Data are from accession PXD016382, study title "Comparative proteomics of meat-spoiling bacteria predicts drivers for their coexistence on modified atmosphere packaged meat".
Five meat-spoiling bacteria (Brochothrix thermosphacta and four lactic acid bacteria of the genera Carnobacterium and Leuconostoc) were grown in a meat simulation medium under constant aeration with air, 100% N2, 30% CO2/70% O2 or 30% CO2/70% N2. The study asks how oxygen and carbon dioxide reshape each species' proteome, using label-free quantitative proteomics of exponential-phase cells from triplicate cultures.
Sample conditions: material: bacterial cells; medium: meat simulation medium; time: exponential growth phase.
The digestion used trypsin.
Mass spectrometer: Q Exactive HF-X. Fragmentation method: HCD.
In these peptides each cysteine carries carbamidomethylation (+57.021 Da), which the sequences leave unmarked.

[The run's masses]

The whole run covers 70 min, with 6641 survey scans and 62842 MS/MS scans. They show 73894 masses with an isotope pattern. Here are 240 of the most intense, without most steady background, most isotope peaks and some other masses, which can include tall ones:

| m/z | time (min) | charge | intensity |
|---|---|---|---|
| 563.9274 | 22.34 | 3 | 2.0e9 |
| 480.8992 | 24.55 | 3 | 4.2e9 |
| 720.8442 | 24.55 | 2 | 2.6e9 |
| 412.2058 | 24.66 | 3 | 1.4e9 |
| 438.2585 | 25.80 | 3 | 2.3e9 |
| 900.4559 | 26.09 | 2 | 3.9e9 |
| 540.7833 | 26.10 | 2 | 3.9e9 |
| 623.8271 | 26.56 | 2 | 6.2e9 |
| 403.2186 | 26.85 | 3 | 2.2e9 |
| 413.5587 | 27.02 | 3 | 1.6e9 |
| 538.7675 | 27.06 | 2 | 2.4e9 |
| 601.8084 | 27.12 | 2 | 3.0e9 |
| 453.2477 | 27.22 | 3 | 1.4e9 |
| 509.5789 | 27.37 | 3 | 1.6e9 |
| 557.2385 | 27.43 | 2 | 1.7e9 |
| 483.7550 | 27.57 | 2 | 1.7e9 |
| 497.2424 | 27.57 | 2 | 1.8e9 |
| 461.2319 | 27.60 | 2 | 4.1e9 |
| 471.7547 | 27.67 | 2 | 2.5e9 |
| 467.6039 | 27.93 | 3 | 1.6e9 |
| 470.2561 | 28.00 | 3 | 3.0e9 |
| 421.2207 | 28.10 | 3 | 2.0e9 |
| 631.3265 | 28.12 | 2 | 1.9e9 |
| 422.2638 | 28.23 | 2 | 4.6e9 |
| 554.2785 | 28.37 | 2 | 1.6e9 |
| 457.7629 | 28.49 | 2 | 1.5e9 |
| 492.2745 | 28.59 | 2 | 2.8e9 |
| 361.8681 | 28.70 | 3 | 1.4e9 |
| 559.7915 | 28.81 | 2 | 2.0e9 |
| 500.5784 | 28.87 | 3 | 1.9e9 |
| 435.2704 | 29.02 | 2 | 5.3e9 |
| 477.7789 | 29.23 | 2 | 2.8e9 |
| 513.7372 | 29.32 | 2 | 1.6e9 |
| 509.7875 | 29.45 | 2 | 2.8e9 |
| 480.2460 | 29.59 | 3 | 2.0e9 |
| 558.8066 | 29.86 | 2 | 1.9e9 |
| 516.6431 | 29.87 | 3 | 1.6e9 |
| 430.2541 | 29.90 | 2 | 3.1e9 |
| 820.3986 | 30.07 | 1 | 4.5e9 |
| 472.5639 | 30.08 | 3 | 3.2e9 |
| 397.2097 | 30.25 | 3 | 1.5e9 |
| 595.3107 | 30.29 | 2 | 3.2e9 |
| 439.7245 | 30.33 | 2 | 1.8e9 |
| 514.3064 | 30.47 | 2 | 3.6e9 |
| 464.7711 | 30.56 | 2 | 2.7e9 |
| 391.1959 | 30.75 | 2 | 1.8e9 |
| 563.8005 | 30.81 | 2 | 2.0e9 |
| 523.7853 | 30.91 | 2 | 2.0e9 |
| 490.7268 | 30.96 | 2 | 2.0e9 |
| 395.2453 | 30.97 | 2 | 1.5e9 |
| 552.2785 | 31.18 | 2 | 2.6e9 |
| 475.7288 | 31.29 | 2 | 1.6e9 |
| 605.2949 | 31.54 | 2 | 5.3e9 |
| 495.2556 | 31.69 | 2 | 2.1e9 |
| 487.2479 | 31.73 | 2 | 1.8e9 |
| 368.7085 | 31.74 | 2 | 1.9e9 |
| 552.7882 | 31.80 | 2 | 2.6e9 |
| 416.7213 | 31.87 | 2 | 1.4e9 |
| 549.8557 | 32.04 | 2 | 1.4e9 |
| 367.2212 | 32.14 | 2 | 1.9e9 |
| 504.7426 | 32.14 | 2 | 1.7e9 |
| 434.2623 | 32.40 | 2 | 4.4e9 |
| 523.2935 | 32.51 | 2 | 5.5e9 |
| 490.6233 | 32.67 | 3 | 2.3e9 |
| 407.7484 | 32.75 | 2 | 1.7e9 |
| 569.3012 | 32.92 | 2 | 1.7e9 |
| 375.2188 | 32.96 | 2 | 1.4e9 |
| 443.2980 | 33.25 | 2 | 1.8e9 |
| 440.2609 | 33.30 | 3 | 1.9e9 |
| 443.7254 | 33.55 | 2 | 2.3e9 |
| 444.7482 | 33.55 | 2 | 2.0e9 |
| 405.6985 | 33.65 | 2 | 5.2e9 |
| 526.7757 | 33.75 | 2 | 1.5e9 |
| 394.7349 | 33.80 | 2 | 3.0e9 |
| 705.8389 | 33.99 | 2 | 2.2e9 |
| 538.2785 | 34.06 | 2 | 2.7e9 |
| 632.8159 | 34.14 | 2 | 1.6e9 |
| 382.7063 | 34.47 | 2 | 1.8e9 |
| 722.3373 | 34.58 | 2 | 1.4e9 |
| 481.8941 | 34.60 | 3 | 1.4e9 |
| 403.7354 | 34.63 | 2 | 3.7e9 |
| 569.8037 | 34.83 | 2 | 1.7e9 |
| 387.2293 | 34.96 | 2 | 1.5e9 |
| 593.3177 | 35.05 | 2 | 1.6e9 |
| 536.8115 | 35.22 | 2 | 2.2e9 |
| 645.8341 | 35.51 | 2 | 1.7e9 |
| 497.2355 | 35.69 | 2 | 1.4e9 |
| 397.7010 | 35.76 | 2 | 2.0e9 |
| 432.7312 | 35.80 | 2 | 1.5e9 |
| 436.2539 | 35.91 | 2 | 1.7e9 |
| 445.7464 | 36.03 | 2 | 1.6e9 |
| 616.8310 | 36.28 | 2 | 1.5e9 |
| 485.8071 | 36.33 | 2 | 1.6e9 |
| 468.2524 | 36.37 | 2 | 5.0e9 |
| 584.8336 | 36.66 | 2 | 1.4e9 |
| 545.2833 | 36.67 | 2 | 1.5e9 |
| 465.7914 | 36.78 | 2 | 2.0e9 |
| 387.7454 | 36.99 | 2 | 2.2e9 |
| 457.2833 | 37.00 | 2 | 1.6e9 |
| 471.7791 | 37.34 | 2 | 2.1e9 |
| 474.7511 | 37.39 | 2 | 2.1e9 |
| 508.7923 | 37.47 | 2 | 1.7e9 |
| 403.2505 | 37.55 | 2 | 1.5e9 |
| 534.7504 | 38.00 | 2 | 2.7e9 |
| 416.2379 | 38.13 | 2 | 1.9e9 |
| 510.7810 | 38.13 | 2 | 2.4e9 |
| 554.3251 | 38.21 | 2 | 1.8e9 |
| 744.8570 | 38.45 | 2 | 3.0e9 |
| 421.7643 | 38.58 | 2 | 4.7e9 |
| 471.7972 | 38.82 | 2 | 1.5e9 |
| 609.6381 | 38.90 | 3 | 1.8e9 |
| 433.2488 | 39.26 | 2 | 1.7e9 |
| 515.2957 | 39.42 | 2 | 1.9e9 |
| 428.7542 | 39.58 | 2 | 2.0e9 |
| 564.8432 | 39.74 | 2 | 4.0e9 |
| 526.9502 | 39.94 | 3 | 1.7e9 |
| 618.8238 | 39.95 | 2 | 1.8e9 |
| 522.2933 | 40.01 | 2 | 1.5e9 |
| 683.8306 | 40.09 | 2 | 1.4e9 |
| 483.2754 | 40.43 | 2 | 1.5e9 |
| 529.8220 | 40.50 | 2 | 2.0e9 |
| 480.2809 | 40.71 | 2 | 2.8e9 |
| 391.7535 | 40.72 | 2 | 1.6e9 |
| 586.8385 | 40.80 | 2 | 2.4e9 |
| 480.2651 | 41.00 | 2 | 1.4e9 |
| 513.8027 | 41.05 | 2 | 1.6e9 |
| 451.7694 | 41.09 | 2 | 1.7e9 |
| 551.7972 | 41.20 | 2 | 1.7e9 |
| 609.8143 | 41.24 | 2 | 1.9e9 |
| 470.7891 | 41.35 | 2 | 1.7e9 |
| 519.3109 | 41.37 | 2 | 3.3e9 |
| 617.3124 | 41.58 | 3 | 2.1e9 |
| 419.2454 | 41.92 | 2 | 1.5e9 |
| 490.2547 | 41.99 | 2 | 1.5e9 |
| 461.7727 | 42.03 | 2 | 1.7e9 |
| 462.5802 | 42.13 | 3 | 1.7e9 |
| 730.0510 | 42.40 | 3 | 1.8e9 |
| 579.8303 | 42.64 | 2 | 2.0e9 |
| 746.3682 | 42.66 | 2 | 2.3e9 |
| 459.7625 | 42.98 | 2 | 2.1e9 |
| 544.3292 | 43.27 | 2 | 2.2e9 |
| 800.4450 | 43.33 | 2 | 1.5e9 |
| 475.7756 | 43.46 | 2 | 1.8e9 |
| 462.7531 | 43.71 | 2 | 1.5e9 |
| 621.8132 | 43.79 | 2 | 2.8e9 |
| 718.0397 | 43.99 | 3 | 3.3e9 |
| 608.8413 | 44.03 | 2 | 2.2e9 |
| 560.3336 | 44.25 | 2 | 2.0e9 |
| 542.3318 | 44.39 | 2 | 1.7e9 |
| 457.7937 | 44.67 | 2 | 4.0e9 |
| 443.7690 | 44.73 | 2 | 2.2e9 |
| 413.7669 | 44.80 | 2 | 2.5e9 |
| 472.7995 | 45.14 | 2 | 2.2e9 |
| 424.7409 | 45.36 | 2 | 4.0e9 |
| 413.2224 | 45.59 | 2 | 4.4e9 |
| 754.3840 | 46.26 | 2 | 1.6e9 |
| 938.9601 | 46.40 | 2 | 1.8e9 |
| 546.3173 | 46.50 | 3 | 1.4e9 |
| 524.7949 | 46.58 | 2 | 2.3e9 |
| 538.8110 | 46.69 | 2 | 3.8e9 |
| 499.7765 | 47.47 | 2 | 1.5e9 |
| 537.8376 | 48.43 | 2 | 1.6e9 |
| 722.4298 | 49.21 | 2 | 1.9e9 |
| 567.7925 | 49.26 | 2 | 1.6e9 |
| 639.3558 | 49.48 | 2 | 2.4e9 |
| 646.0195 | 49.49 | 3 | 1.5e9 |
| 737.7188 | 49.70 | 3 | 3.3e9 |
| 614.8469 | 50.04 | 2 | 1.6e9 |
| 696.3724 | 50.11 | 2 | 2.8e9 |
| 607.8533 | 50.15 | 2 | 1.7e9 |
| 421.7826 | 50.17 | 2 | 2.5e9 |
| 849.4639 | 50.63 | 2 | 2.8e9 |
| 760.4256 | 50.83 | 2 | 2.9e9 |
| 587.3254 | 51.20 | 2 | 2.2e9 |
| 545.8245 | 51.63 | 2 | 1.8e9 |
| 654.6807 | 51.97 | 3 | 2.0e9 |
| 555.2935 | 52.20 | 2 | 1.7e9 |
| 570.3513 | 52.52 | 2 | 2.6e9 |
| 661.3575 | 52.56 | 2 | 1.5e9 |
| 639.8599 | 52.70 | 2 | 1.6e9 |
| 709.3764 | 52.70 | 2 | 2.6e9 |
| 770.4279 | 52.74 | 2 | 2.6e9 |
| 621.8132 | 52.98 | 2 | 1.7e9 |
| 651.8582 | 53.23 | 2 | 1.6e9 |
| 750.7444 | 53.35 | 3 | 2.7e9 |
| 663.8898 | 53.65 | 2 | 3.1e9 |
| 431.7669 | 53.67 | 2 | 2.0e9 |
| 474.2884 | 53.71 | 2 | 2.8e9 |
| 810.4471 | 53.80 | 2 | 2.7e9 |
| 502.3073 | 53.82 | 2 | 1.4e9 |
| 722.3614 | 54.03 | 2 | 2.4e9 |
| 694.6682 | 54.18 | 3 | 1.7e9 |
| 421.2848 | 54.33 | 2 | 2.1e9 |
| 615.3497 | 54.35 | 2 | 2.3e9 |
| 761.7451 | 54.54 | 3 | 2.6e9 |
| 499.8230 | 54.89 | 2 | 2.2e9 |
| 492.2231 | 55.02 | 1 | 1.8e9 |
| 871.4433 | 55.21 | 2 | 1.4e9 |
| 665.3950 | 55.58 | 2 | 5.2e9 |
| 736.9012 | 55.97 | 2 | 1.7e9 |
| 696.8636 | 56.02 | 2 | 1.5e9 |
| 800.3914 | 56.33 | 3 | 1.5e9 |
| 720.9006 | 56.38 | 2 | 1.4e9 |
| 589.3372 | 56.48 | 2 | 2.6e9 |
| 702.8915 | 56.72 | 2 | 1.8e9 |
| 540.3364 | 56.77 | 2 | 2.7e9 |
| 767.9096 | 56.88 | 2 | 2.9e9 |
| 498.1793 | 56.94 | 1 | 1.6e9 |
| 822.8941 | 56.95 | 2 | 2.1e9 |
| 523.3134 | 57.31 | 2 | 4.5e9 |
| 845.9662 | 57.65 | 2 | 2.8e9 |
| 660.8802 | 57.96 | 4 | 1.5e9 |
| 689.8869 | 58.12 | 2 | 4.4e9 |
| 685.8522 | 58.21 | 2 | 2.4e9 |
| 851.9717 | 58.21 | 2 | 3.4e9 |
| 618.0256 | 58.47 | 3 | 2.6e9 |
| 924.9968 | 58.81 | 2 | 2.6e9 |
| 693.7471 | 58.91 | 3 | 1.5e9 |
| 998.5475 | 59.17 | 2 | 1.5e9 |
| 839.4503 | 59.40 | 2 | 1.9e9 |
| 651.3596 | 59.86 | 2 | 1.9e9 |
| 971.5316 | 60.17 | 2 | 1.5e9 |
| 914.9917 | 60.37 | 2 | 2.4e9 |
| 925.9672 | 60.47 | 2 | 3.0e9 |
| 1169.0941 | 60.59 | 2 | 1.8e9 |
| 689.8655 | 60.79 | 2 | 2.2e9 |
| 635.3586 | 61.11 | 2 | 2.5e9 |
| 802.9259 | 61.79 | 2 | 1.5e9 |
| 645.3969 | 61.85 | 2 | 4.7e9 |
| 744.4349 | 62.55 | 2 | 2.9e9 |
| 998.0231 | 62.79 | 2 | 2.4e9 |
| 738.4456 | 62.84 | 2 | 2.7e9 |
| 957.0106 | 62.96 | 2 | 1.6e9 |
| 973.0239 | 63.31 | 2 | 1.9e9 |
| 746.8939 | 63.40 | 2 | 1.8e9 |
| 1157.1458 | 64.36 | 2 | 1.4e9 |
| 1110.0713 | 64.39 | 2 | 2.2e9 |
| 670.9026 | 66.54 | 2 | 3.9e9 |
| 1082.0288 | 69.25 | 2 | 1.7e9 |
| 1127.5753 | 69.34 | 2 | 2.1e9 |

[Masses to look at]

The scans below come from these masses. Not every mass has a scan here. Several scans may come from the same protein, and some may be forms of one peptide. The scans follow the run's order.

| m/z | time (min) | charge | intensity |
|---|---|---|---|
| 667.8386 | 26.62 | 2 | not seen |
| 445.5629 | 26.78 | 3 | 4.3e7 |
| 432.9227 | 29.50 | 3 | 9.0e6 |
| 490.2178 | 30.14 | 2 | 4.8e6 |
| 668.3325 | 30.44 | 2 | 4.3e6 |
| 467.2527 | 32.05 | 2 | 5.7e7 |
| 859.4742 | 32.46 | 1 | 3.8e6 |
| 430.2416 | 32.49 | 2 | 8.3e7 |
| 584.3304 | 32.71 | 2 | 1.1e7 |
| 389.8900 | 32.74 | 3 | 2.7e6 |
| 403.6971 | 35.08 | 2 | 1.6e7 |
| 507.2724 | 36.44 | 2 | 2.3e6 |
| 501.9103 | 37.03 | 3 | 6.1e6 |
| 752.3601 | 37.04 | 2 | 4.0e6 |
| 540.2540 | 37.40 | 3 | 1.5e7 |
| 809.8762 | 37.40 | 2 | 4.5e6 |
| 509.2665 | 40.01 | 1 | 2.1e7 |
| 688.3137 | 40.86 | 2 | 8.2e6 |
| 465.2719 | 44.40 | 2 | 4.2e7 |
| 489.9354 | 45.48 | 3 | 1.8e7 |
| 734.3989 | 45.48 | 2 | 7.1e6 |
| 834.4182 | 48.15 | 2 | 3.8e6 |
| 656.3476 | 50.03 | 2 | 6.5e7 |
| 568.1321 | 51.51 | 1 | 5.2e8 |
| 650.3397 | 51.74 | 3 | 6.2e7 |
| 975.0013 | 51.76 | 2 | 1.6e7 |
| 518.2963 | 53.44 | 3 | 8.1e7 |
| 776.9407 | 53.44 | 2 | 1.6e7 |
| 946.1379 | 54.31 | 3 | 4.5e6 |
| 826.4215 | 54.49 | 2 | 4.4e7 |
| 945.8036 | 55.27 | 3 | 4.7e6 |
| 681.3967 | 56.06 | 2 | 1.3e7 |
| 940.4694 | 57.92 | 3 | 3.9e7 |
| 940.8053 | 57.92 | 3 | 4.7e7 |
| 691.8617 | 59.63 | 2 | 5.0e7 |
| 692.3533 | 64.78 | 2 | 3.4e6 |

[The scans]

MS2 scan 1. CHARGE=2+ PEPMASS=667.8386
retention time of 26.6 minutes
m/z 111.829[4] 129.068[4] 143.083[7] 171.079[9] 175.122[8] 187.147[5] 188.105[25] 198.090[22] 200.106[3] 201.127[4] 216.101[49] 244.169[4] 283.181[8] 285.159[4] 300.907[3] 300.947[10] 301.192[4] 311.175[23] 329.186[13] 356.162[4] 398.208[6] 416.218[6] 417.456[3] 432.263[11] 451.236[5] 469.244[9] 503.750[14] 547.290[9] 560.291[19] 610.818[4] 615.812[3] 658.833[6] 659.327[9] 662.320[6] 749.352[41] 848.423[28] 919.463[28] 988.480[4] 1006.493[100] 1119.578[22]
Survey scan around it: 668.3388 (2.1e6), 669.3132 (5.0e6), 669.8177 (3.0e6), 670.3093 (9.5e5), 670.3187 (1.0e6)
Peptide candidates:
  NTISAVSDDKER, probability 99%
Annotation: y9 (1006.493), b2 (216.101), y6 (749.352), y7 (848.423), y8 (919.463), a2 (188.105), b3-H2O (311.175), b2-H2O (198.090), y10 (1119.578), y10++ (560.291), y9++ (503.750), b3 (329.186), y3 (432.263), y4 (547.290), precursor-NH3++ (659.327), b5-H2O (469.244), y1 (175.122), y5 (662.320), precursor-H2O++ (658.833), b4-H2O (398.208), b4 (416.218), y11++ (610.818), y9-H2O (988.480), IS internal (201.127), a3 (301.192)

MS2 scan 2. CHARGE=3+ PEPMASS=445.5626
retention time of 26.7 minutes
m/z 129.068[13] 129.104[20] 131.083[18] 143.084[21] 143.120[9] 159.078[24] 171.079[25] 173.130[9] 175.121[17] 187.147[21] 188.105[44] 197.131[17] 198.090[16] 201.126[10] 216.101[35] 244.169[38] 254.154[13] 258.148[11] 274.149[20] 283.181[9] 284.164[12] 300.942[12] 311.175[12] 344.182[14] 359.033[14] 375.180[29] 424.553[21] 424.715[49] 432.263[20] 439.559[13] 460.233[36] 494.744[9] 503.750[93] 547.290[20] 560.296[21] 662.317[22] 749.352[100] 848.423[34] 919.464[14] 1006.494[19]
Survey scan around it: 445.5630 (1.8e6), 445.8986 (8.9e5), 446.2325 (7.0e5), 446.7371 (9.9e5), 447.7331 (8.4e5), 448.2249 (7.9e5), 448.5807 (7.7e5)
Same neutral mass as scan 1, in a different charge state and at about the same time. Shared peaks include that scan's y4, y5, y6, y7, y8, y9, y9++ and y10++.
Peptide candidates:
  NTISAVSDDKER, probability 99%
Annotation: y6 (749.352), y9++ (503.750), y7++ (424.715), a2 (188.105), y8++ (460.233), b2 (216.101), y7 (848.423), y6++ (375.180), SA internal (159.078), y5 (662.317), y10++ (560.296), y4++ (274.149), y4 (547.290), y3 (432.263), y9 (1006.494), SA-CO internal (131.083), y1 (175.121), b2-H2O (198.090), y8 (919.464), precursor-H2O+++ (439.559), b3-H2O (311.175), KE internal (258.148), IS internal (201.126), y9-H2O++ (494.744), IS-CO internal (173.130)

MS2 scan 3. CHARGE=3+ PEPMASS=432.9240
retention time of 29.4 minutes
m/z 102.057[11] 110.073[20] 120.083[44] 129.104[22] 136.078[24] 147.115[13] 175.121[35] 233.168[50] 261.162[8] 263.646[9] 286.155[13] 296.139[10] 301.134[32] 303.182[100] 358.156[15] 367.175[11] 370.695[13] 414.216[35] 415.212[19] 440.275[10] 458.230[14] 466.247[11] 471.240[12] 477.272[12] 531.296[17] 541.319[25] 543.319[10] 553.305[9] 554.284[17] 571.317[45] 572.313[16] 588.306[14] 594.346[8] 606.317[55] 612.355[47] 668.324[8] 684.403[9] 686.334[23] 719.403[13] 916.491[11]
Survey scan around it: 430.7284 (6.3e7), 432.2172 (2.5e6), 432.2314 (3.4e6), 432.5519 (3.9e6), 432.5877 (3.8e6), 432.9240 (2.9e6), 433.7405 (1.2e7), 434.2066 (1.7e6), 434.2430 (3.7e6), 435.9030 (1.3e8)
Peptide candidates:
  KAEELIATGHVK selected as M+1, probability 90%
Annotation: y6 (612.355), b5 (571.317), y5 (541.319), y1-H2O (129.104), imm H (110.073), b5-NH3 (554.284), b4 (458.230), y1 (147.115), imm E (102.057), ATGH internal (367.175), a5 (543.319), TGH internal (296.139), b5-H2O (553.305), b6 (684.403), y6-H2O (594.346)

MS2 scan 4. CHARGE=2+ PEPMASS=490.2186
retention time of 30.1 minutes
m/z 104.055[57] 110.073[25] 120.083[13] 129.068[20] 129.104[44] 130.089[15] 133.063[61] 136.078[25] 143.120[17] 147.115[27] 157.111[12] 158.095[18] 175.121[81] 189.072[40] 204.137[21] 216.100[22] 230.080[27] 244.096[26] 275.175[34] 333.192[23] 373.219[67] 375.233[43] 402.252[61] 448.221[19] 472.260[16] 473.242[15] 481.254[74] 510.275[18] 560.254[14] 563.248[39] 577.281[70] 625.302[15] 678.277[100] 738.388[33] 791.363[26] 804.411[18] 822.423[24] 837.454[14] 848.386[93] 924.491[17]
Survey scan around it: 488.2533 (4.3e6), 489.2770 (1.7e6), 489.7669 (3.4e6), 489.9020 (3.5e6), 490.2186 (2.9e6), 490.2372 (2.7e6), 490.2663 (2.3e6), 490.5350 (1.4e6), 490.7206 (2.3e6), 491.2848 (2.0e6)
Peptide candidates:
  MGIDDDSAR, probability 99%
Annotation: y6 (678.277), y8 (848.386), y1 (175.121), imm M (104.055), b2 (189.072), y5 (563.248), y7 (791.363), y3 (333.192), y4-NH3++ (216.100), y4 (448.221), y1-NH3 (158.095), y1-H2O (157.111)

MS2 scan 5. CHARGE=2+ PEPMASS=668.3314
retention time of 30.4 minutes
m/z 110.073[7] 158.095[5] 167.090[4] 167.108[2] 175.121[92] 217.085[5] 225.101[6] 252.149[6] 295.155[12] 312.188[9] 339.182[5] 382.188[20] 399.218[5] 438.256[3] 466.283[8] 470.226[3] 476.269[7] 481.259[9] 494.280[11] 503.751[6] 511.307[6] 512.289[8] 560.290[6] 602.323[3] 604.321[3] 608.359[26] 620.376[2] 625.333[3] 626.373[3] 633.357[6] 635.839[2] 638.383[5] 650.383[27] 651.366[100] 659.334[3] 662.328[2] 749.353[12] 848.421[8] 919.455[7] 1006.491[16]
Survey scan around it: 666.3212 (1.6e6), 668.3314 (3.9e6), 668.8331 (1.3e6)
Against scan 2, the neutral mass is about 0.98 Da heavier. The peaks in common include that scan's y1, y6, y7, y8, y9, y9++ and y10++. Moved by the same mass: that scan's b2 to 217.085.
Peptide candidates:
  N(deam)TISAVSDDKER, probability 98%
Annotation: y1 (175.121), y9 (1006.491), y6 (749.353), y7 (848.421), y8 (919.455), y10++ (560.290), y9++ (503.751), b2 (217.085), y1-NH3 (158.095), b5-H2O (470.226)

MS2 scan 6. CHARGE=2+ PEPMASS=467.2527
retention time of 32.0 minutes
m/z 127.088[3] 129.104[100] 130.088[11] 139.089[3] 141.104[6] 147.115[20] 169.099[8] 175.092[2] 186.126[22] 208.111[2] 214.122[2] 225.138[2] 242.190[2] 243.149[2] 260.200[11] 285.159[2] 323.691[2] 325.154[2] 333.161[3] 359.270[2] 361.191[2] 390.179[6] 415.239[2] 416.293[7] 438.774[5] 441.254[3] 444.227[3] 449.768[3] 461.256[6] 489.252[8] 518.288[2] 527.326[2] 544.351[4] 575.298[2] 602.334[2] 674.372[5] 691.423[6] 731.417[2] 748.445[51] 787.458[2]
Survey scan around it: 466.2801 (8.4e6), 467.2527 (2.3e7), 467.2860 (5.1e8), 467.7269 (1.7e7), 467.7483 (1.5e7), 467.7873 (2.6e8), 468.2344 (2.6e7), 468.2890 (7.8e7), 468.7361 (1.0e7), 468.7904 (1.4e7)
Peptide candidates:
  AMNVGSINK, probability 35%
Annotation: y1 (147.115), y1-NH3 (130.088), y5 (518.288), y7 (731.417), a2 (175.092)

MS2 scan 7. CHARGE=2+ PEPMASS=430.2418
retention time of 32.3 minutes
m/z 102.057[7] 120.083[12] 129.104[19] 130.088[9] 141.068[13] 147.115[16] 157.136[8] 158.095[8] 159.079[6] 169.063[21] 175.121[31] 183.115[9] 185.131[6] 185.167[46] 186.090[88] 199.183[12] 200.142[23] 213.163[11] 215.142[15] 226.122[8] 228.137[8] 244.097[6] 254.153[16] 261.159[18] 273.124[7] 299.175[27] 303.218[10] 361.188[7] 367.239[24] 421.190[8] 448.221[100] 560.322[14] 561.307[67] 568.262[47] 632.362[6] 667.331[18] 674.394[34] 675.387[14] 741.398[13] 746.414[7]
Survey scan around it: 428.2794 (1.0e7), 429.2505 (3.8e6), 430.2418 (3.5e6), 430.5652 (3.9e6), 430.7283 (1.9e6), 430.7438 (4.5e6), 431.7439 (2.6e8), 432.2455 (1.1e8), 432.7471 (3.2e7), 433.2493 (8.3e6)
Peptide candidates:
  ANLISADR, probability 98%
Annotation: y4 (448.221), b2 (186.090), y5 (561.307), y6 (674.394), y1 (175.121), b3 (299.175), NL-CO internal (200.142), b2-NH3 (169.063), SA-H2O internal (141.068), a2 (158.095), NL internal (228.137), y3 (361.188), y2-NH3 (273.124), SA internal (159.079)

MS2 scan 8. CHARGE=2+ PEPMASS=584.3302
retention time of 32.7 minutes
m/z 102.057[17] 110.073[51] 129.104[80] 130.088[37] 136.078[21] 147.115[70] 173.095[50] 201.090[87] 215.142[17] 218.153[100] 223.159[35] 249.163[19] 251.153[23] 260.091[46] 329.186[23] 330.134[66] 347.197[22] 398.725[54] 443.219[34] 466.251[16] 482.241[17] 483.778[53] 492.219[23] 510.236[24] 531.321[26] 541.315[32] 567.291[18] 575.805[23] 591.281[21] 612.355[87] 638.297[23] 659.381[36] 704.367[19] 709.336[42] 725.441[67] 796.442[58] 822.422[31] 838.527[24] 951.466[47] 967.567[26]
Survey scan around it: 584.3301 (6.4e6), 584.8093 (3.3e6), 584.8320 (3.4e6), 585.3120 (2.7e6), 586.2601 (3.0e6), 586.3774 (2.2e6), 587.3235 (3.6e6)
Peptide candidates:
  AEELIATGHVK, probability 99%
Annotation: y6 (612.355), b2 (201.090), y1-H2O (129.104), y1 (147.115), y7 (725.441), b3 (330.134), imm H (110.073), a2 (173.095), y1-NH3 (130.088), b4 (443.219), y5 (541.315), y9 (967.567), y8 (838.527), imm E (102.057)

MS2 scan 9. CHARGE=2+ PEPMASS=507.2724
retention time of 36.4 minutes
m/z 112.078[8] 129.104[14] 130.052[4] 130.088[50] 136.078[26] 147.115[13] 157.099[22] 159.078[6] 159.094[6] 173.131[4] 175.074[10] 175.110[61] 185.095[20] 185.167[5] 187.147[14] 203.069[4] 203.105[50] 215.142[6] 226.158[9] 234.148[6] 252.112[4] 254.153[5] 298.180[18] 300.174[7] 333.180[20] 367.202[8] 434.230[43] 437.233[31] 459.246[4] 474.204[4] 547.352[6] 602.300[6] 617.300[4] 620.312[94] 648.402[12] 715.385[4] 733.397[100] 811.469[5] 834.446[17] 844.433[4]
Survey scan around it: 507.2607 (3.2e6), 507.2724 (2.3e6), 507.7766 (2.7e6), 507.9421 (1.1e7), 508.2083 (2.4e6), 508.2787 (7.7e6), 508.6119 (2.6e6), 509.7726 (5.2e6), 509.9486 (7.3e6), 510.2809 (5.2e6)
Peptide candidates:
  DSYTTIVSK, probability 90%
Annotation: y1-NH3 (130.088), imm Y (136.078), y1-H2O (129.104), y1 (147.115), y6 (648.402), a2 (175.074), y2 (234.148), y5 (547.352), y4-NH3++ (215.142), y7 (811.469), b2 (203.069)

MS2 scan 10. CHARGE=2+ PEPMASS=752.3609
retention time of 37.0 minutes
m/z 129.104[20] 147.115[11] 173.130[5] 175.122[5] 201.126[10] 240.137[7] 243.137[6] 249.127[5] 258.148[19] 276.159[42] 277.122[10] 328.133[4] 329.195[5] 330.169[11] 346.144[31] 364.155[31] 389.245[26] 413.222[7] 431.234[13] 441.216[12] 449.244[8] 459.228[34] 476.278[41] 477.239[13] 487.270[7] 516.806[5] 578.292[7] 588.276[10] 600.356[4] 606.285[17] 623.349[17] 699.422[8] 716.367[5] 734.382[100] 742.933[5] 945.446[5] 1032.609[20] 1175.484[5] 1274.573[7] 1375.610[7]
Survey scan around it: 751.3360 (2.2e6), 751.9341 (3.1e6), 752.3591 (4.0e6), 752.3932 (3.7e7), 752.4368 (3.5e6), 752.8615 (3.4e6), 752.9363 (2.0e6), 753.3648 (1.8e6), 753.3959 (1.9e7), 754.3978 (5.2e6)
Peptide candidates:
  KTVDDSYYELDR, probability 90%
Annotation: y10 (1274.573), y11 (1375.610), y1 (175.122), y7 (945.446)
Probable second peptide in the scan: LAGTQPHVVIGTPGR, 2+, precursor 751.94. Ions: y5 (487.270), y6 (600.356), y7 (699.422), y10 (1032.609)

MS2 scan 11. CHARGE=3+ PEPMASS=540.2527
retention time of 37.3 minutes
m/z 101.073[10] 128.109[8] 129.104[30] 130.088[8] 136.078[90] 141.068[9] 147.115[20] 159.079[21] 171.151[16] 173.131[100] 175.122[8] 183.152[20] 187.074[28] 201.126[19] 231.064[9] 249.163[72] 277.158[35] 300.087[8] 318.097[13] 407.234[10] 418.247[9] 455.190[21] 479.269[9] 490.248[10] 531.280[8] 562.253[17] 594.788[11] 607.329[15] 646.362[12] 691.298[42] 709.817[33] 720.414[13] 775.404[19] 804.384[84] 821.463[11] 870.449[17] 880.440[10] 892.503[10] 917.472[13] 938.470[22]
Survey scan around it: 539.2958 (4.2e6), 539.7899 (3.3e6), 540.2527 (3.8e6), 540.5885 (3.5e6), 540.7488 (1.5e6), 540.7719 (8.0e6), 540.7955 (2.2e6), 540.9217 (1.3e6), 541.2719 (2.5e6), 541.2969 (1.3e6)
Peptide candidates:
  TVDDSYYELDRDK, probability 99%
Annotation: a2 (173.131), imm Y (136.078), y11++ (709.817), y1-H2O (129.104), y7 (938.470), y1 (147.115), y6 (775.404), b2 (201.126), DDS internal (318.097), y5 (646.362), y9++ (594.788), y3 (418.247), DDS-H2O internal (300.087), y1-NH3 (130.088)

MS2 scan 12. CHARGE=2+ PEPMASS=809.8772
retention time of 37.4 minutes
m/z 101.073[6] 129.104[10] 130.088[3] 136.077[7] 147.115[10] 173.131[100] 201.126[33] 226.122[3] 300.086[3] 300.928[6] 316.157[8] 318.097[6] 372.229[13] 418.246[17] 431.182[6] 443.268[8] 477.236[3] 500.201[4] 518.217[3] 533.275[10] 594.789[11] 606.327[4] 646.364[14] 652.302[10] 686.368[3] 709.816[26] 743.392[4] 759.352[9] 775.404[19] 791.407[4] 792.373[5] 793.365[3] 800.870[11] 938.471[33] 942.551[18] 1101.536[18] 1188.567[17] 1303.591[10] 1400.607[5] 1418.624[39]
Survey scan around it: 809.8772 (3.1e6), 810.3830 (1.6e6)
The same neutral mass as scan 11, in a different charge state and at about the same time. The peaks in common include scan 11's b2, y1, y3, y5, y6, y7, y9++ and y11++.
Peptide candidates:
  TVDDSYYELDRDK, probability 99%
Annotation: a2 (173.131), y11 (1418.624), b2 (201.126), y7 (938.471), y11++ (709.816), y6 (775.404), y8 (1101.536), y9 (1188.567), y3 (418.246), y5 (646.364), precursor-H2O++ (800.870), y9++ (594.789), y10++ (652.302), y10 (1303.591), y1 (147.115), y1-H2O (129.104), y4 (533.275), y12++ (759.352), b3 (316.157), imm Y (136.077), DDS internal (318.097), b4 (431.182), y11-H2O (1400.607), b5-H2O (500.201), y1-NH3 (130.088), DDS-H2O internal (300.086), b5 (518.217)

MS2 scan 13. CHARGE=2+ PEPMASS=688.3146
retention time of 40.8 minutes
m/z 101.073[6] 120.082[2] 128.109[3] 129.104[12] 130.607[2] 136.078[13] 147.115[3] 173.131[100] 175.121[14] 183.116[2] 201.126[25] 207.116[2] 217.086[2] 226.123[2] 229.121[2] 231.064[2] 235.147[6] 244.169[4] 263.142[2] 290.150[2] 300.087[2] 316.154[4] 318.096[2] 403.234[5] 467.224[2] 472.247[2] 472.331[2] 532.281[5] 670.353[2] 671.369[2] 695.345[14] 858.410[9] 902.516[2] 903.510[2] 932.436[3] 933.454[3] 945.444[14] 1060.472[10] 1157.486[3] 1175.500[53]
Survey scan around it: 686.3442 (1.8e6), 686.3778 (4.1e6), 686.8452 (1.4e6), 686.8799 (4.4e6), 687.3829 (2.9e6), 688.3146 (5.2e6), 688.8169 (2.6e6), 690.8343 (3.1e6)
Relative to scan 11, the neutral mass is about 243.12 Da lighter. The peaks in common include scan 11's b2. Moved by the same mass: that scan's y3 to 175.121 (y1 here), y5 to 403.234 (y3 here), y6 to 532.281 (y4 here), y7 to 695.345 (y5 here).
Peptide candidates:
  TVDDSYYELDR, probability 99%
Annotation: a2 (173.131), y9 (1175.500), b2 (201.126), y1 (175.121), y7 (945.444), y5 (695.345), imm Y (136.078), y8 (1060.472), y6 (858.410), y4 (532.281), y3 (403.234), b3 (316.154), y9-H2O (1157.486), y2 (290.150), DDS internal (318.096), LD internal (229.121), b2-H2O (183.116), DD internal (231.064), DDS-H2O internal (300.087)

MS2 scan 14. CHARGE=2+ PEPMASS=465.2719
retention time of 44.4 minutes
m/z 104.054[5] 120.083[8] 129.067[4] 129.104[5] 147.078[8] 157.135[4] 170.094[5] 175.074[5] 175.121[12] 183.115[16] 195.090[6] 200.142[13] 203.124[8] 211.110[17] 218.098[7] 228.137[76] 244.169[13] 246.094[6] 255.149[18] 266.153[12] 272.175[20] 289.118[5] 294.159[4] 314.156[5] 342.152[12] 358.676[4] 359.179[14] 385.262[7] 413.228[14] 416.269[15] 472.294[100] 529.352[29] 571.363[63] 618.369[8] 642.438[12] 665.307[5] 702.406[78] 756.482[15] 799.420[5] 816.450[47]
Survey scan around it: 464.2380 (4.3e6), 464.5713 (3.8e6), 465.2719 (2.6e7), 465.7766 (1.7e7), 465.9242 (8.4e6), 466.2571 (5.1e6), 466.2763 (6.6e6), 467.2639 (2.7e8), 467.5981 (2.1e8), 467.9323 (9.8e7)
Peptide candidates:
  INMVSIPR, probability 99%
Annotation: y4 (472.294), y6 (702.406), b2 (228.137), y5 (571.363), y7 (816.450), y2 (272.175), y2-NH3 (255.149), b2-NH3 (211.110), b3 (359.179), a2 (200.142), b3-NH3 (342.152), y1 (175.121), NM-CO internal (218.098), y3 (385.262), NM internal (246.094), y7-NH3 (799.420), imm M (104.054)

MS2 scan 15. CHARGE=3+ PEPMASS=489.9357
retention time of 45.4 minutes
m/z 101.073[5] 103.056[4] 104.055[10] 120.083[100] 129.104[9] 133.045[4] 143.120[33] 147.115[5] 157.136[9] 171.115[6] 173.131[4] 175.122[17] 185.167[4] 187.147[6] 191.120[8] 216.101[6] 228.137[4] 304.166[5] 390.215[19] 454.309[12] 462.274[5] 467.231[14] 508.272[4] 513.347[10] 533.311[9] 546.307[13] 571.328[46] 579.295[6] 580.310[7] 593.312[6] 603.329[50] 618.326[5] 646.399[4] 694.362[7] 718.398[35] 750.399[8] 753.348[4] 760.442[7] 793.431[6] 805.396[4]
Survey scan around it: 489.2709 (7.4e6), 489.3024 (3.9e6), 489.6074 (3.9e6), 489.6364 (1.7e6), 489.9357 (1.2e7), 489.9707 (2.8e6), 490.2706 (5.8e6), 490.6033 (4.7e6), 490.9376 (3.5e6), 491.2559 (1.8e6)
Peptide candidates:
  RVVTDFFGGVSQR, probability 99%
Annotation: imm F (120.083), y6 (603.329), b5 (571.328), b6 (718.398), y3 (390.215), y1 (175.122), y5 (546.307), y7 (750.399), SQ internal (216.101), imm Q (101.073)

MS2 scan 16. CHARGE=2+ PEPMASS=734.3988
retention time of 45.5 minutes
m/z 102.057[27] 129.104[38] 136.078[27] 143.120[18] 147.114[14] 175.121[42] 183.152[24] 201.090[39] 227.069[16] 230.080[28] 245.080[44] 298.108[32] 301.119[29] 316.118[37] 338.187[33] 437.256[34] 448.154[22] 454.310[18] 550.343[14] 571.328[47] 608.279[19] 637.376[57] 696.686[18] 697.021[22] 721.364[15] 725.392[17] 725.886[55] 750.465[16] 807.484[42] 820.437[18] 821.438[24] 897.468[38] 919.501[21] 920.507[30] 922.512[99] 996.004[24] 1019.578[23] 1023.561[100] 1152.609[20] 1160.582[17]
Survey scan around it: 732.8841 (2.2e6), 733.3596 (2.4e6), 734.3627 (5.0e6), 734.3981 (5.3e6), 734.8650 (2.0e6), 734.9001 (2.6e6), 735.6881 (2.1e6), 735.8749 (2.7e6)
Peptide candidates:
  RVVTDFFGGVSQR, probability 60%
Annotation: precursor-NH3++ (725.886), b5 (571.328), y1 (175.121), y8 (897.468), precursor-H2O++ (725.392)

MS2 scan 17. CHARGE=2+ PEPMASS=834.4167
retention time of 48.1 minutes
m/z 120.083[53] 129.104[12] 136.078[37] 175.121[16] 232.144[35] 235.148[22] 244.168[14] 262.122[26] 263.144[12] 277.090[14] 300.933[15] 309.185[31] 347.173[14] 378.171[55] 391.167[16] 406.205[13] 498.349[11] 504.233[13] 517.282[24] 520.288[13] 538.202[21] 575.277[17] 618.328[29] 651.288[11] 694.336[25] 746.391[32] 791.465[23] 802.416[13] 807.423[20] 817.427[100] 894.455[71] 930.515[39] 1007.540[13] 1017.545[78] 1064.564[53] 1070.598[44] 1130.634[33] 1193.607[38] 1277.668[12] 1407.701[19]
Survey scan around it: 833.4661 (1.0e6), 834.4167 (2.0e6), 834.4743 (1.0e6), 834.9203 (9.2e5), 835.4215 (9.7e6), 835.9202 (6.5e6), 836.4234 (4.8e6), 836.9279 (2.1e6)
Peptide candidates:
  FNEM(ox)LSIAQTGLDGR, probability 99%
Annotation: y8 (817.427), y10 (1017.545), imm F (120.083), y9 (930.515), y2 (232.144), y11 (1130.634), y7 (746.391), y6 (618.328), b2 (262.122), y5 (517.282), b4 (538.202), y1 (175.121), b3 (391.167), y3 (347.173), EM(ox) internal (277.090), precursor-CH4SO++ (802.416), y12 (1277.668), b5 (651.288)

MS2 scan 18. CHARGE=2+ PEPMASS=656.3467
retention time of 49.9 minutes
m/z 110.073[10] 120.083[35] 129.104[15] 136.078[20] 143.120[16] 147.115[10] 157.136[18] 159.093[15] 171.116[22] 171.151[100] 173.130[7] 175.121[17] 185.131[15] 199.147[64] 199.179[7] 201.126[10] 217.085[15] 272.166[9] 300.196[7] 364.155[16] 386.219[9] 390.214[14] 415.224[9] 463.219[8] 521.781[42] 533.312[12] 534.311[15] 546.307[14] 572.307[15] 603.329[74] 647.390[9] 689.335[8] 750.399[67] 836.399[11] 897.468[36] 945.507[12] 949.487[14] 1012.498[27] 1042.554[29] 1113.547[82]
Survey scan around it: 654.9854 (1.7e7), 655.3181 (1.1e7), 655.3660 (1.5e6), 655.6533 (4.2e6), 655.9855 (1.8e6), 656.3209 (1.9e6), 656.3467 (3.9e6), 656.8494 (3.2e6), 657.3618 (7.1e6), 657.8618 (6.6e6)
Compared with scan 15, the neutral mass is about 156.11 Da lighter. Recurring here: scan 15's y1, y3, y5, y6 and y7. Shifted by that mass: scan 15's b5 to 415.224 (b4 here).
Peptide candidates:
  VVTDFFGGVSQR, probability 99%
Annotation: a2 (171.151), y10 (1113.547), y6 (603.329), y7 (750.399), b2 (199.147), y8 (897.468), imm F (120.083), y9 (1012.498), y1 (175.121), TDF internal (364.155), TD internal (217.085), y5 (546.307), y3 (390.214), VT internal (201.126), b4 (415.224), b3 (300.196), VT-CO internal (173.130)
Probable second peptide in the scan: IAMDYADHVIFTSDNPR, 3+, precursor 655.65. Ions: b2 (185.131), y3 (386.219), y6 (689.335), y7 (836.399), y8 (949.487)

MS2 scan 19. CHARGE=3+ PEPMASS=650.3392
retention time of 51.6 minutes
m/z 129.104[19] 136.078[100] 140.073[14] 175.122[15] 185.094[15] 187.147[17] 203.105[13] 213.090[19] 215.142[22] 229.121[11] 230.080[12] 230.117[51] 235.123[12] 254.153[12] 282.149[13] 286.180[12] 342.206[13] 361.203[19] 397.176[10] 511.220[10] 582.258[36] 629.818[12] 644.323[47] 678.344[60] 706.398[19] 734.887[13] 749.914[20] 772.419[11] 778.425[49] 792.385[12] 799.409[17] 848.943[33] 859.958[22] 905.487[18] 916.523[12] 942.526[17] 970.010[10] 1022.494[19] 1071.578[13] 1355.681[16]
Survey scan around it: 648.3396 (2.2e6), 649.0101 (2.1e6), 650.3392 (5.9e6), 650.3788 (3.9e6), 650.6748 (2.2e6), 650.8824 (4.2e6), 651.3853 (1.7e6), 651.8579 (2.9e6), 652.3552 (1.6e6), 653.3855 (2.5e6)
Peptide candidates:
  ETYGSLNLEGLKPGEWR, probability 99%
Annotation: imm Y (136.078), y14++ (778.425), y5 (644.323), y15++ (859.958), y13++ (749.914), y2 (361.203), y12++ (706.398), b2-H2O (213.090), y8 (942.526), y1 (175.122), y9 (1071.578), a2 (203.105), y6 (772.419)

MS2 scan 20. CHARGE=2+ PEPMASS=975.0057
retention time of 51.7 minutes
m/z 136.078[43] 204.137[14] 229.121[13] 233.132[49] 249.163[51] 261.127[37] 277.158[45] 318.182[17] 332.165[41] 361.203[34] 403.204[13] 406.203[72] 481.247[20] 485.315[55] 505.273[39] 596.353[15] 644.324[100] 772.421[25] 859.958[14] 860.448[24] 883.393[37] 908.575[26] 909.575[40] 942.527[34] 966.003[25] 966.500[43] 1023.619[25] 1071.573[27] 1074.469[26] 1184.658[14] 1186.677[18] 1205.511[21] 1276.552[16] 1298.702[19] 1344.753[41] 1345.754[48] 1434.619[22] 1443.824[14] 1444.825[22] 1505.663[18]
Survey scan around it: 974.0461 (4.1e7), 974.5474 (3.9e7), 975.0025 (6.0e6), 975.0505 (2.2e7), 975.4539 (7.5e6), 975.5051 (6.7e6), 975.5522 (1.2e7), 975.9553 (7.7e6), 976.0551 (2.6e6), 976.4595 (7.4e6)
Same neutral mass as scan 19, at another charge and at about the same time. The peaks in common include that scan's y2, y5, y6, y8, y9 and y15++.
Peptide candidates:
  ETYGSLNLEGLKPGEWR, probability 99%
Annotation: y5 (644.324), precursor-H2O++ isotope (966.500), imm Y (136.078), y8 (942.527), y2 (361.203), y9 (1071.573), precursor-H2O++ (966.003), y6 (772.421), y11 (1298.702), y15++ (859.958), y10 (1184.658)

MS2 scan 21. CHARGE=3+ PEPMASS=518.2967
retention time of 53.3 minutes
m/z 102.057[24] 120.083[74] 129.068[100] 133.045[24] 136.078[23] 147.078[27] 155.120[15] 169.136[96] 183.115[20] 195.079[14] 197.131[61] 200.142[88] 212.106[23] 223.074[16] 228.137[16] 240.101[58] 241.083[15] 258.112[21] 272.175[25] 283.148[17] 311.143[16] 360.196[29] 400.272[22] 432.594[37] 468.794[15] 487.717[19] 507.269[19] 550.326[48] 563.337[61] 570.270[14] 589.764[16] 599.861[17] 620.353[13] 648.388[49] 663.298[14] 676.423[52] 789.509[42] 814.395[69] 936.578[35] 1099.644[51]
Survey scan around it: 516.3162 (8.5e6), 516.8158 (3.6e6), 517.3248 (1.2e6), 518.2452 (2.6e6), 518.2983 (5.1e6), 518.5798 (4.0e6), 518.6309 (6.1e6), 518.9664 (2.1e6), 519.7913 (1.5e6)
Peptide candidates:
  EQPVYFLLYKPR, probability 99%
Annotation: PV-CO internal (169.136), imm F (120.083), PV internal (197.131), y4 (563.337), b2-H2O (240.101), y5 (676.423), y8 (1099.644), y10++ (648.388), y8++ (550.326), y6 (789.509), y10+++ (432.594), y7 (936.578), PVY internal (360.196), y2 (272.175), a1 (102.057), imm Y (136.078), y3 (400.272), b2 (258.112), PVYF internal (507.269), y9++ (599.861), YF-CO internal (283.148), YF internal (311.143), b2-NH3 (241.083), y7++ (468.794), PVYFL internal (620.353)

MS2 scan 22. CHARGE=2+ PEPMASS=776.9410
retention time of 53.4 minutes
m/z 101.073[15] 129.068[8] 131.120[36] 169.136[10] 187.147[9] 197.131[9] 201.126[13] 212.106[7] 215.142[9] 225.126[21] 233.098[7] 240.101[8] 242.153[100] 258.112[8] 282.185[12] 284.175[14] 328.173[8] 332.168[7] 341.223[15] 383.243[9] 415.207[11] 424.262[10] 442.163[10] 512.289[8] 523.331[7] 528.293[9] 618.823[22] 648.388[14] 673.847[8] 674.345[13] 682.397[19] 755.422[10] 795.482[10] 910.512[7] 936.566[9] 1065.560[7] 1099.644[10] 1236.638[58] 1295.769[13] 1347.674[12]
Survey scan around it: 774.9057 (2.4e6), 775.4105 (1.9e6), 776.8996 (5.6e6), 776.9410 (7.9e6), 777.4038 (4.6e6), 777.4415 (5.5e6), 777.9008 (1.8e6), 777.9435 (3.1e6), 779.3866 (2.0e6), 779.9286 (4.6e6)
Same neutral mass as scan 21, in a different charge state and at about the same time. Recurring here: scan 21's b2, y8 and y10++.
Peptide candidates:
  EQPVYFLLYKPR, probability 90%
Annotation: imm Q (101.073), y10++ (648.388), y10 (1295.769), y8 (1099.644), y3-NH3 (383.243), b2 (258.112), b2-H2O (240.101)

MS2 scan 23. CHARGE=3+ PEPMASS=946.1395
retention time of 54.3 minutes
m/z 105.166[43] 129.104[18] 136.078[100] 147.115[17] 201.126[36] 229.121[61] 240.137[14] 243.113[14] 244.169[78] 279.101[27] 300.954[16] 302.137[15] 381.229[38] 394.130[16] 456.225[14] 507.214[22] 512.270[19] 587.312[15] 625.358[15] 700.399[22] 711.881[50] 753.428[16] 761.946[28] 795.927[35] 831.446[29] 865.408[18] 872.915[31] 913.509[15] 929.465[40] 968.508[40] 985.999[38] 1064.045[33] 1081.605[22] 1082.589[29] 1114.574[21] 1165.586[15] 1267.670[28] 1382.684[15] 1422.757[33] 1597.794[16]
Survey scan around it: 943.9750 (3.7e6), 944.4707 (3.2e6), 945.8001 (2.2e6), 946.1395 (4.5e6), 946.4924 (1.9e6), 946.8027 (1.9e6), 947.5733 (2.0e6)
Peptide candidates:
  LDYDTTGVLIM(ox)TNDGELSQQLMHPK selected as M+1, probability 99%
Annotation: imm Y (136.078), y2 (244.169), b2 (229.121), y16++ (929.465), y8 (968.508), y3 (381.229), y17++ (985.999), a2 (201.126), y19++ (1064.045), y15++ (872.915), y11 (1267.670), DY internal (279.101), y9 (1081.605), b4 (507.214), y20++ (1114.574), y4 (512.270), y1-H2O (129.104), b8 (865.408), y1 (147.115), y14 (1597.794), y6 (753.428), DYD internal (394.130), y12 (1382.684), y5 (625.358)

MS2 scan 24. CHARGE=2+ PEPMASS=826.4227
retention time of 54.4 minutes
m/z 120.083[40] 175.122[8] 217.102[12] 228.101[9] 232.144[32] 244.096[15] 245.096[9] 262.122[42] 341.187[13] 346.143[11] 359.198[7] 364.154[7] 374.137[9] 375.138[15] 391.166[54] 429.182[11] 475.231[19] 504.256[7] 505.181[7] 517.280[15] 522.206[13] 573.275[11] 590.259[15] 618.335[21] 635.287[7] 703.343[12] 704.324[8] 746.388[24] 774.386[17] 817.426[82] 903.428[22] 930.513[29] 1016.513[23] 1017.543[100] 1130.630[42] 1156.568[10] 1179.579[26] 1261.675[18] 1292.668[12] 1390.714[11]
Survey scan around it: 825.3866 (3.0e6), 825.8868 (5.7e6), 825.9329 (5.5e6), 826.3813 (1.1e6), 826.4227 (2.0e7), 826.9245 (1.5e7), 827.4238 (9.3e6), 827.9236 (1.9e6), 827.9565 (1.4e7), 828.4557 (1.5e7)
Against scan 17, this peptide measures about 15.99 Da lighter. The peaks in common include that scan's y1, y2, y5, y7, y8, y9, y10 and y11. Shifted by that mass: that scan's b4 to 522.206, b5 to 635.287, y12 to 1261.675.
Peptide candidates:
  FNEMLSIAQTGLDGR, probability 99%
Annotation: y10 (1017.543), y8 (817.426), b3 (391.166), y11 (1130.630), b2 (262.122), imm F (120.083), y2 (232.144), y9 (930.513), y7 (746.388), y12 (1261.675), NEM internal (375.138), y5 (517.280), NE internal (244.096), b4 (522.206), y13 (1390.714), b3-NH3 (374.137), b2-NH3 (245.096), y1 (175.122), b4-NH3 (505.181), b5 (635.287)

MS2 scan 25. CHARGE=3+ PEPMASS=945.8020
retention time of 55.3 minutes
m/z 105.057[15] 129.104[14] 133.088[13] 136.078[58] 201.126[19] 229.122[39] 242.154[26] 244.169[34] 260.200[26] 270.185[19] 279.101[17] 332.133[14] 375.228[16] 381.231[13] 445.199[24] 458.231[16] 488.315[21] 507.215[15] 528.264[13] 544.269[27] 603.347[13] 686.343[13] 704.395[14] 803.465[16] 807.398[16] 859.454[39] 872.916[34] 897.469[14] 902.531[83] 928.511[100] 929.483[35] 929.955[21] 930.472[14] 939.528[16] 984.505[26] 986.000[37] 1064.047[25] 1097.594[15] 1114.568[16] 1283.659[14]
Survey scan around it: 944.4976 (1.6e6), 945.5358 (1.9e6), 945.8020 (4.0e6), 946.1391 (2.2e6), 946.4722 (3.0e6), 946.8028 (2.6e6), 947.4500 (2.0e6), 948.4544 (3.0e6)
Peptide candidates:
  LDYDTTGVLIMTNDGELSQQLM(ox)HPK, probability 99%
Annotation: imm Y (136.078), b2 (229.122), y17++ (986.000), y2 (244.169), y15++ (872.916), y8 (984.505), y19++ (1064.047), GVL internal (270.185), a2 (201.126), y20++ (1114.568), ELSQ internal (458.231), y14++ (807.398), b4 (507.215), y9 (1097.594), y7 (897.469), y1-H2O (129.104), y11 (1283.659), y3 (381.231), y4 (528.264)

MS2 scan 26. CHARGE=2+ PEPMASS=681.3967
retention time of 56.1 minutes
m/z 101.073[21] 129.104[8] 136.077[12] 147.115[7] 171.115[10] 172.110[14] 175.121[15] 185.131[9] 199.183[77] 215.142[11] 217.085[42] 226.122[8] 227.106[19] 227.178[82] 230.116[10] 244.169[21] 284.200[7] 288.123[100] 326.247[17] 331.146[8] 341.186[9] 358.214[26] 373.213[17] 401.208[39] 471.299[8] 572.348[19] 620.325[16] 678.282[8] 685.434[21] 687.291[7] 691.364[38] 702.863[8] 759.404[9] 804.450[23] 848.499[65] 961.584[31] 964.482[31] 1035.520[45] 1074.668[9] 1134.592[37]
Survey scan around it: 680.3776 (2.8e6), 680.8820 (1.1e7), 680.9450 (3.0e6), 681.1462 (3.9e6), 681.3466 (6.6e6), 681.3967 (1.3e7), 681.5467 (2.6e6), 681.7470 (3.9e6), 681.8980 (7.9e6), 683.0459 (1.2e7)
Peptide candidates:
  TDALIYLTINPK, probability 99%
Annotation: b3 (288.123), LI internal (227.178), LI-CO internal (199.183), y7 (848.499), b2 (217.085), b4 (401.208), y8 (961.584), y3 (358.214), y6 (685.434), y2 (244.169), y5 (572.348), a4 (373.213), imm Y (136.077), LT internal (215.142), y3-NH3 (341.186), AL internal (185.131), y9 (1074.668), y1-H2O (129.104), y4 (471.299), y1 (147.115)

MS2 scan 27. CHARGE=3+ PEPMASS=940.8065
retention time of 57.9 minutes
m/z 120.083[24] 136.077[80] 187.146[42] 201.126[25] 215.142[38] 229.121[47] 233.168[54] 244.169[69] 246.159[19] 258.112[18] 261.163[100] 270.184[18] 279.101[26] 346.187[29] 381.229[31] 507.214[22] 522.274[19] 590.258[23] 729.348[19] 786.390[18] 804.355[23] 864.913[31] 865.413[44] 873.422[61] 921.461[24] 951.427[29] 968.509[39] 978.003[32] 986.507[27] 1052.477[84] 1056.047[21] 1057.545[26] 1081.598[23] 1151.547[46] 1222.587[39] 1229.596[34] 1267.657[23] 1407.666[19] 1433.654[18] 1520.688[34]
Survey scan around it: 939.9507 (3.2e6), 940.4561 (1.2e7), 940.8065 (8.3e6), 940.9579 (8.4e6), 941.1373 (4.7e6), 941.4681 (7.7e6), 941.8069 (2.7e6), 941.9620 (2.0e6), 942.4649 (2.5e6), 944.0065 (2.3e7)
Peptide candidates:
  LDYDTTGVLIMTNDGELSQQLMHPK selected as M+1, probability 99%
Annotation: imm Y (136.077), y2 (244.169), b2 (229.121), y15++ isotope (865.413), y8 (968.509), y17++ (978.003), y3 (381.229), y15++ (864.913), a2 (201.126), y16++ (921.461), y9 (1081.598), y11 (1267.657), b5-H2O (590.258), b4 (507.214), y19++ (1056.047), GVL internal (270.184)

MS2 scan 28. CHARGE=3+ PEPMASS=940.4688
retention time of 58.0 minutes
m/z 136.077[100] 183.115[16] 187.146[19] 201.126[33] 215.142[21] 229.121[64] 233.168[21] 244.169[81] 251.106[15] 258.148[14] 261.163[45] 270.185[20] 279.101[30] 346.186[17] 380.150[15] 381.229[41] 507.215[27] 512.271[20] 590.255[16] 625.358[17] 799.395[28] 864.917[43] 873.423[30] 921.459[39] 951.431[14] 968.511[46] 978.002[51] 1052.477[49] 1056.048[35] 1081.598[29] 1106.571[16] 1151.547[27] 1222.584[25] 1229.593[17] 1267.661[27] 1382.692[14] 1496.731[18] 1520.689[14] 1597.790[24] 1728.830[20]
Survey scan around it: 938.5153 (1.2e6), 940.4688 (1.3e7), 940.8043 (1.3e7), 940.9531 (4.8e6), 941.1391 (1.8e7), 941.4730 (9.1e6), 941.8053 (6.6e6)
Relative to scan 25, this peptide measures about 16.00 Da lighter. Recurring here: that scan's b2, b4, y2 and y3. Moved by the same mass, divided by the ion's charge: scan 25's y4 to 512.271, y8 to 968.511, y9 to 1081.598, y11 to 1267.661, y14++ to 799.395.
Peptide candidates:
  LDYDTTGVLIMTNDGELSQQLMHPK, probability 99%
Annotation: imm Y (136.077), y2 (244.169), b2 (229.121), y17++ (978.002), y8 (968.511), y15++ (864.917), y3 (381.229), y16++ (921.459), y19++ (1056.048), a2 (201.126), DY internal (279.101), y9 (1081.598), y14++ (799.395), y11 (1267.661), b4 (507.215), y14 (1597.790), GVL internal (270.185), y15 (1728.830), y4 (512.271), y13 (1496.731), y5 (625.358), y20++ (1106.571), b5-H2O (590.255), DY-CO internal (251.106), YDT internal (380.150), TGV internal (258.148), y12 (1382.692)
Probable second peptide in the scan: TLEEGQAVTFDVEDGNR, 2+, precursor 940.45. Ions: b2 (215.142), y3 (346.186), y8 (951.431), y9 (1052.477), y10 (1151.547), y11 (1222.584)

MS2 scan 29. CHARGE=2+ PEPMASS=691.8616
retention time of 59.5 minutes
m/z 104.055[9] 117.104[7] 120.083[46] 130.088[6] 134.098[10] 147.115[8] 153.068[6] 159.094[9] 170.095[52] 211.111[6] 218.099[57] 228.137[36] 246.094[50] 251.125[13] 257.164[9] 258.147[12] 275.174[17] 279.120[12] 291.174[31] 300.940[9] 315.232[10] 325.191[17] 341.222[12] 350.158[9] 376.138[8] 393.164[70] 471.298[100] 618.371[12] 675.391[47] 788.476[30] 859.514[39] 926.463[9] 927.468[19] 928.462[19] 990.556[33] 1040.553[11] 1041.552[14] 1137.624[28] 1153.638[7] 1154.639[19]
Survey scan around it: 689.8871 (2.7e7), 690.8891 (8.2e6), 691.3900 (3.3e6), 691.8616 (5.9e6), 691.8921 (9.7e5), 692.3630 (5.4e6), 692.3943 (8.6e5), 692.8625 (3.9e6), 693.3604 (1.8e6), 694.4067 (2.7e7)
Peptide candidates:
  NMFMALGFPVQK, probability 99%
Annotation: y4 (471.298), b3 (393.164), a2 (218.099), b2 (246.094), y6 (675.391), imm F (120.083), y8 (859.514), VQ internal (228.137), y9 (990.556), y7 (788.476), y10 (1137.624), PVQ internal (325.191), y2 (275.174), MF-CO internal (251.125), y2-NH3 (258.147), y5 (618.371), MF internal (279.120), FMA internal (350.158), y2-H2O (257.164), imm M (104.055), y1 (147.115), b3-NH3 (376.138), y1-NH3 (130.088)

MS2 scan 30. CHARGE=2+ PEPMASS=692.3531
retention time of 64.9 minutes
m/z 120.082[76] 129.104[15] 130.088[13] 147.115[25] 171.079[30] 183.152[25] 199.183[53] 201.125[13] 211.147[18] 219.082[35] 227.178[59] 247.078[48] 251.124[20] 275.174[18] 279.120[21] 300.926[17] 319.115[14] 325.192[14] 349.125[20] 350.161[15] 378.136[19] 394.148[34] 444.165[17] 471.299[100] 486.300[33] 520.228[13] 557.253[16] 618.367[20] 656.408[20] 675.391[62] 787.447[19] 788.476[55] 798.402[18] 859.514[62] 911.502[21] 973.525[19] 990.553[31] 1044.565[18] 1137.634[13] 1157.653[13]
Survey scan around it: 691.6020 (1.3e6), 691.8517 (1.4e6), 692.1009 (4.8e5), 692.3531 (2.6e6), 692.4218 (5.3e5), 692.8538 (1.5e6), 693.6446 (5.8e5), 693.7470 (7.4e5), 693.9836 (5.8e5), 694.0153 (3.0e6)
Compared with scan 29, this peptide measures about 0.98 Da heavier. Shared peaks include that scan's y2, y4, y5, y6, y7, y8, y9 and y10. Shifted by that mass: that scan's b2 to 247.078, b3 to 394.148.
Peptide candidates:
  N(deam)MFMALGFPVQK, probability 99%
Annotation: y4 (471.299), imm F (120.082), y6 (675.391), y8 (859.514), y7 (788.476), b2 (247.078), a2 (219.082), b3 (394.148), y9 (990.553), y1 (147.115), MF internal (279.120), y5 (618.367), MF-CO internal (251.124), y9-NH3 (973.525), y2 (275.174), y1-H2O (129.104), PVQ internal (325.192), y1-NH3 (130.088), y10 (1137.634)

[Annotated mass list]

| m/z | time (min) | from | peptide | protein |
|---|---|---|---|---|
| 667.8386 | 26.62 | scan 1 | NTISAVSDDKER | Pseudouridine synthase (A0AAW9KBC3) |
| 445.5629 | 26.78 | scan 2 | NTISAVSDDKER | Pseudouridine synthase (A0AAW9KBC3) |
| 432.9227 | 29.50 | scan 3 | KAEELIATGHVK selected as M+1 | Pseudouridine synthase (A0AAW9KBC3) |
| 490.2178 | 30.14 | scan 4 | MGIDDDSAR | LCP family protein (A0AAW9K5X0) |
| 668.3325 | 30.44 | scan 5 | N(deam)TISAVSDDKER | Pseudouridine synthase (A0AAW9KBC3) |
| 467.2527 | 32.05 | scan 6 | AMNVGSINK (only a guess) | LCP family protein (A0AAW9K5X0), if the peptide is right |
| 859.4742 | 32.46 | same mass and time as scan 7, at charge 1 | ANLISADR | Pseudouridine synthase (A0AAW9KBC3) |
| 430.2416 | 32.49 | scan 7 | ANLISADR | Pseudouridine synthase (A0AAW9KBC3) |
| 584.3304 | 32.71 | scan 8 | AEELIATGHVK | Pseudouridine synthase (A0AAW9KBC3) |
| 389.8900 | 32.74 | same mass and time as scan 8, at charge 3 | AEELIATGHVK | Pseudouridine synthase (A0AAW9KBC3) |
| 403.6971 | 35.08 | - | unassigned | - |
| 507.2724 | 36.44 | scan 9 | DSYTTIVSK | LCP family protein (A0AAW9K5X0) |
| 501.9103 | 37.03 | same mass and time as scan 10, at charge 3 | KTVDDSYYELDR | LCP family protein (A0AAW9K5X0) |
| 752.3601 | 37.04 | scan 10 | KTVDDSYYELDR | LCP family protein (A0AAW9K5X0) |
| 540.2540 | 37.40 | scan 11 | TVDDSYYELDRDK | LCP family protein (A0AAW9K5X0) |
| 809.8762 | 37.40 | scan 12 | TVDDSYYELDRDK | LCP family protein (A0AAW9K5X0) |
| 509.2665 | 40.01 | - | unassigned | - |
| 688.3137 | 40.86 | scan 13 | TVDDSYYELDR | LCP family protein (A0AAW9K5X0) |
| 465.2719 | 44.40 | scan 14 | INMVSIPR | LCP family protein (A0AAW9K5X0) |
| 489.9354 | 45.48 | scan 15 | RVVTDFFGGVSQR | Pseudouridine synthase (A0AAW9KBC3) |
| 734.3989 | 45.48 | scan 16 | RVVTDFFGGVSQR (uncertain) | Pseudouridine synthase (A0AAW9KBC3), if the peptide is right |
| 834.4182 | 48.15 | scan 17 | FNEM(ox)LSIAQTGLDGR | LCP family protein (A0AAW9K5X0) |
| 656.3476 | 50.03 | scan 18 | VVTDFFGGVSQR | Pseudouridine synthase (A0AAW9KBC3) |
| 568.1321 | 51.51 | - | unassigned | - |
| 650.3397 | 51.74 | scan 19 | ETYGSLNLEGLKPGEWR | Pseudouridine synthase (A0AAW9KBC3) |
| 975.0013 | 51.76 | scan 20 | ETYGSLNLEGLKPGEWR | Pseudouridine synthase (A0AAW9KBC3) |
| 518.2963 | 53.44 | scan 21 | EQPVYFLLYKPR | Pseudouridine synthase (A0AAW9KBC3) |
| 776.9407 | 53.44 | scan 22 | EQPVYFLLYKPR | Pseudouridine synthase (A0AAW9KBC3) |
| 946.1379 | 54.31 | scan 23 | LDYDTTGVLIM(ox)TNDGELSQQLMHPK selected as M+1 | Pseudouridine synthase (A0AAW9KBC3) |
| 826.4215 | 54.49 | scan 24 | FNEMLSIAQTGLDGR | LCP family protein (A0AAW9K5X0) |
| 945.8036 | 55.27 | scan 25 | LDYDTTGVLIMTNDGELSQQLM(ox)HPK | Pseudouridine synthase (A0AAW9KBC3) |
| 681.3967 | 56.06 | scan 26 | TDALIYLTINPK | LCP family protein (A0AAW9K5X0) |
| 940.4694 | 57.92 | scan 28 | LDYDTTGVLIMTNDGELSQQLMHPK | Pseudouridine synthase (A0AAW9KBC3) |
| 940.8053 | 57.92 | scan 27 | LDYDTTGVLIMTNDGELSQQLMHPK selected as M+1 | Pseudouridine synthase (A0AAW9KBC3) |
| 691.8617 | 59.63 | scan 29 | NMFMALGFPVQK | Pseudouridine synthase (A0AAW9KBC3) |
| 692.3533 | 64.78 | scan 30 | N(deam)MFMALGFPVQK | Pseudouridine synthase (A0AAW9KBC3) |

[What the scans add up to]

- Scans 1, 2, 3, 5, 7, 8, 15, 18, 19, 20, 21, 22, 23, 25, 27, 28, 29 and 30: 10 peptides of Pseudouridine synthase (RAK27_17460, A0AAW9KBC3). These scans cover residues 18-29, 58-94, 101-125, 164-171, 192-203 and 207-223 of its 247 residues. Scan 16 may belong here too.
- Scans 4, 9, 10, 11, 12, 13, 14, 17, 24 and 26: 8 peptides of LCP family protein (RAK27_08945, A0AAW9K5X0). These scans cover residues 52-65, 88-96, 103-114, 118-134 and 276-290 of its 374 residues. Scan 6 may belong here too.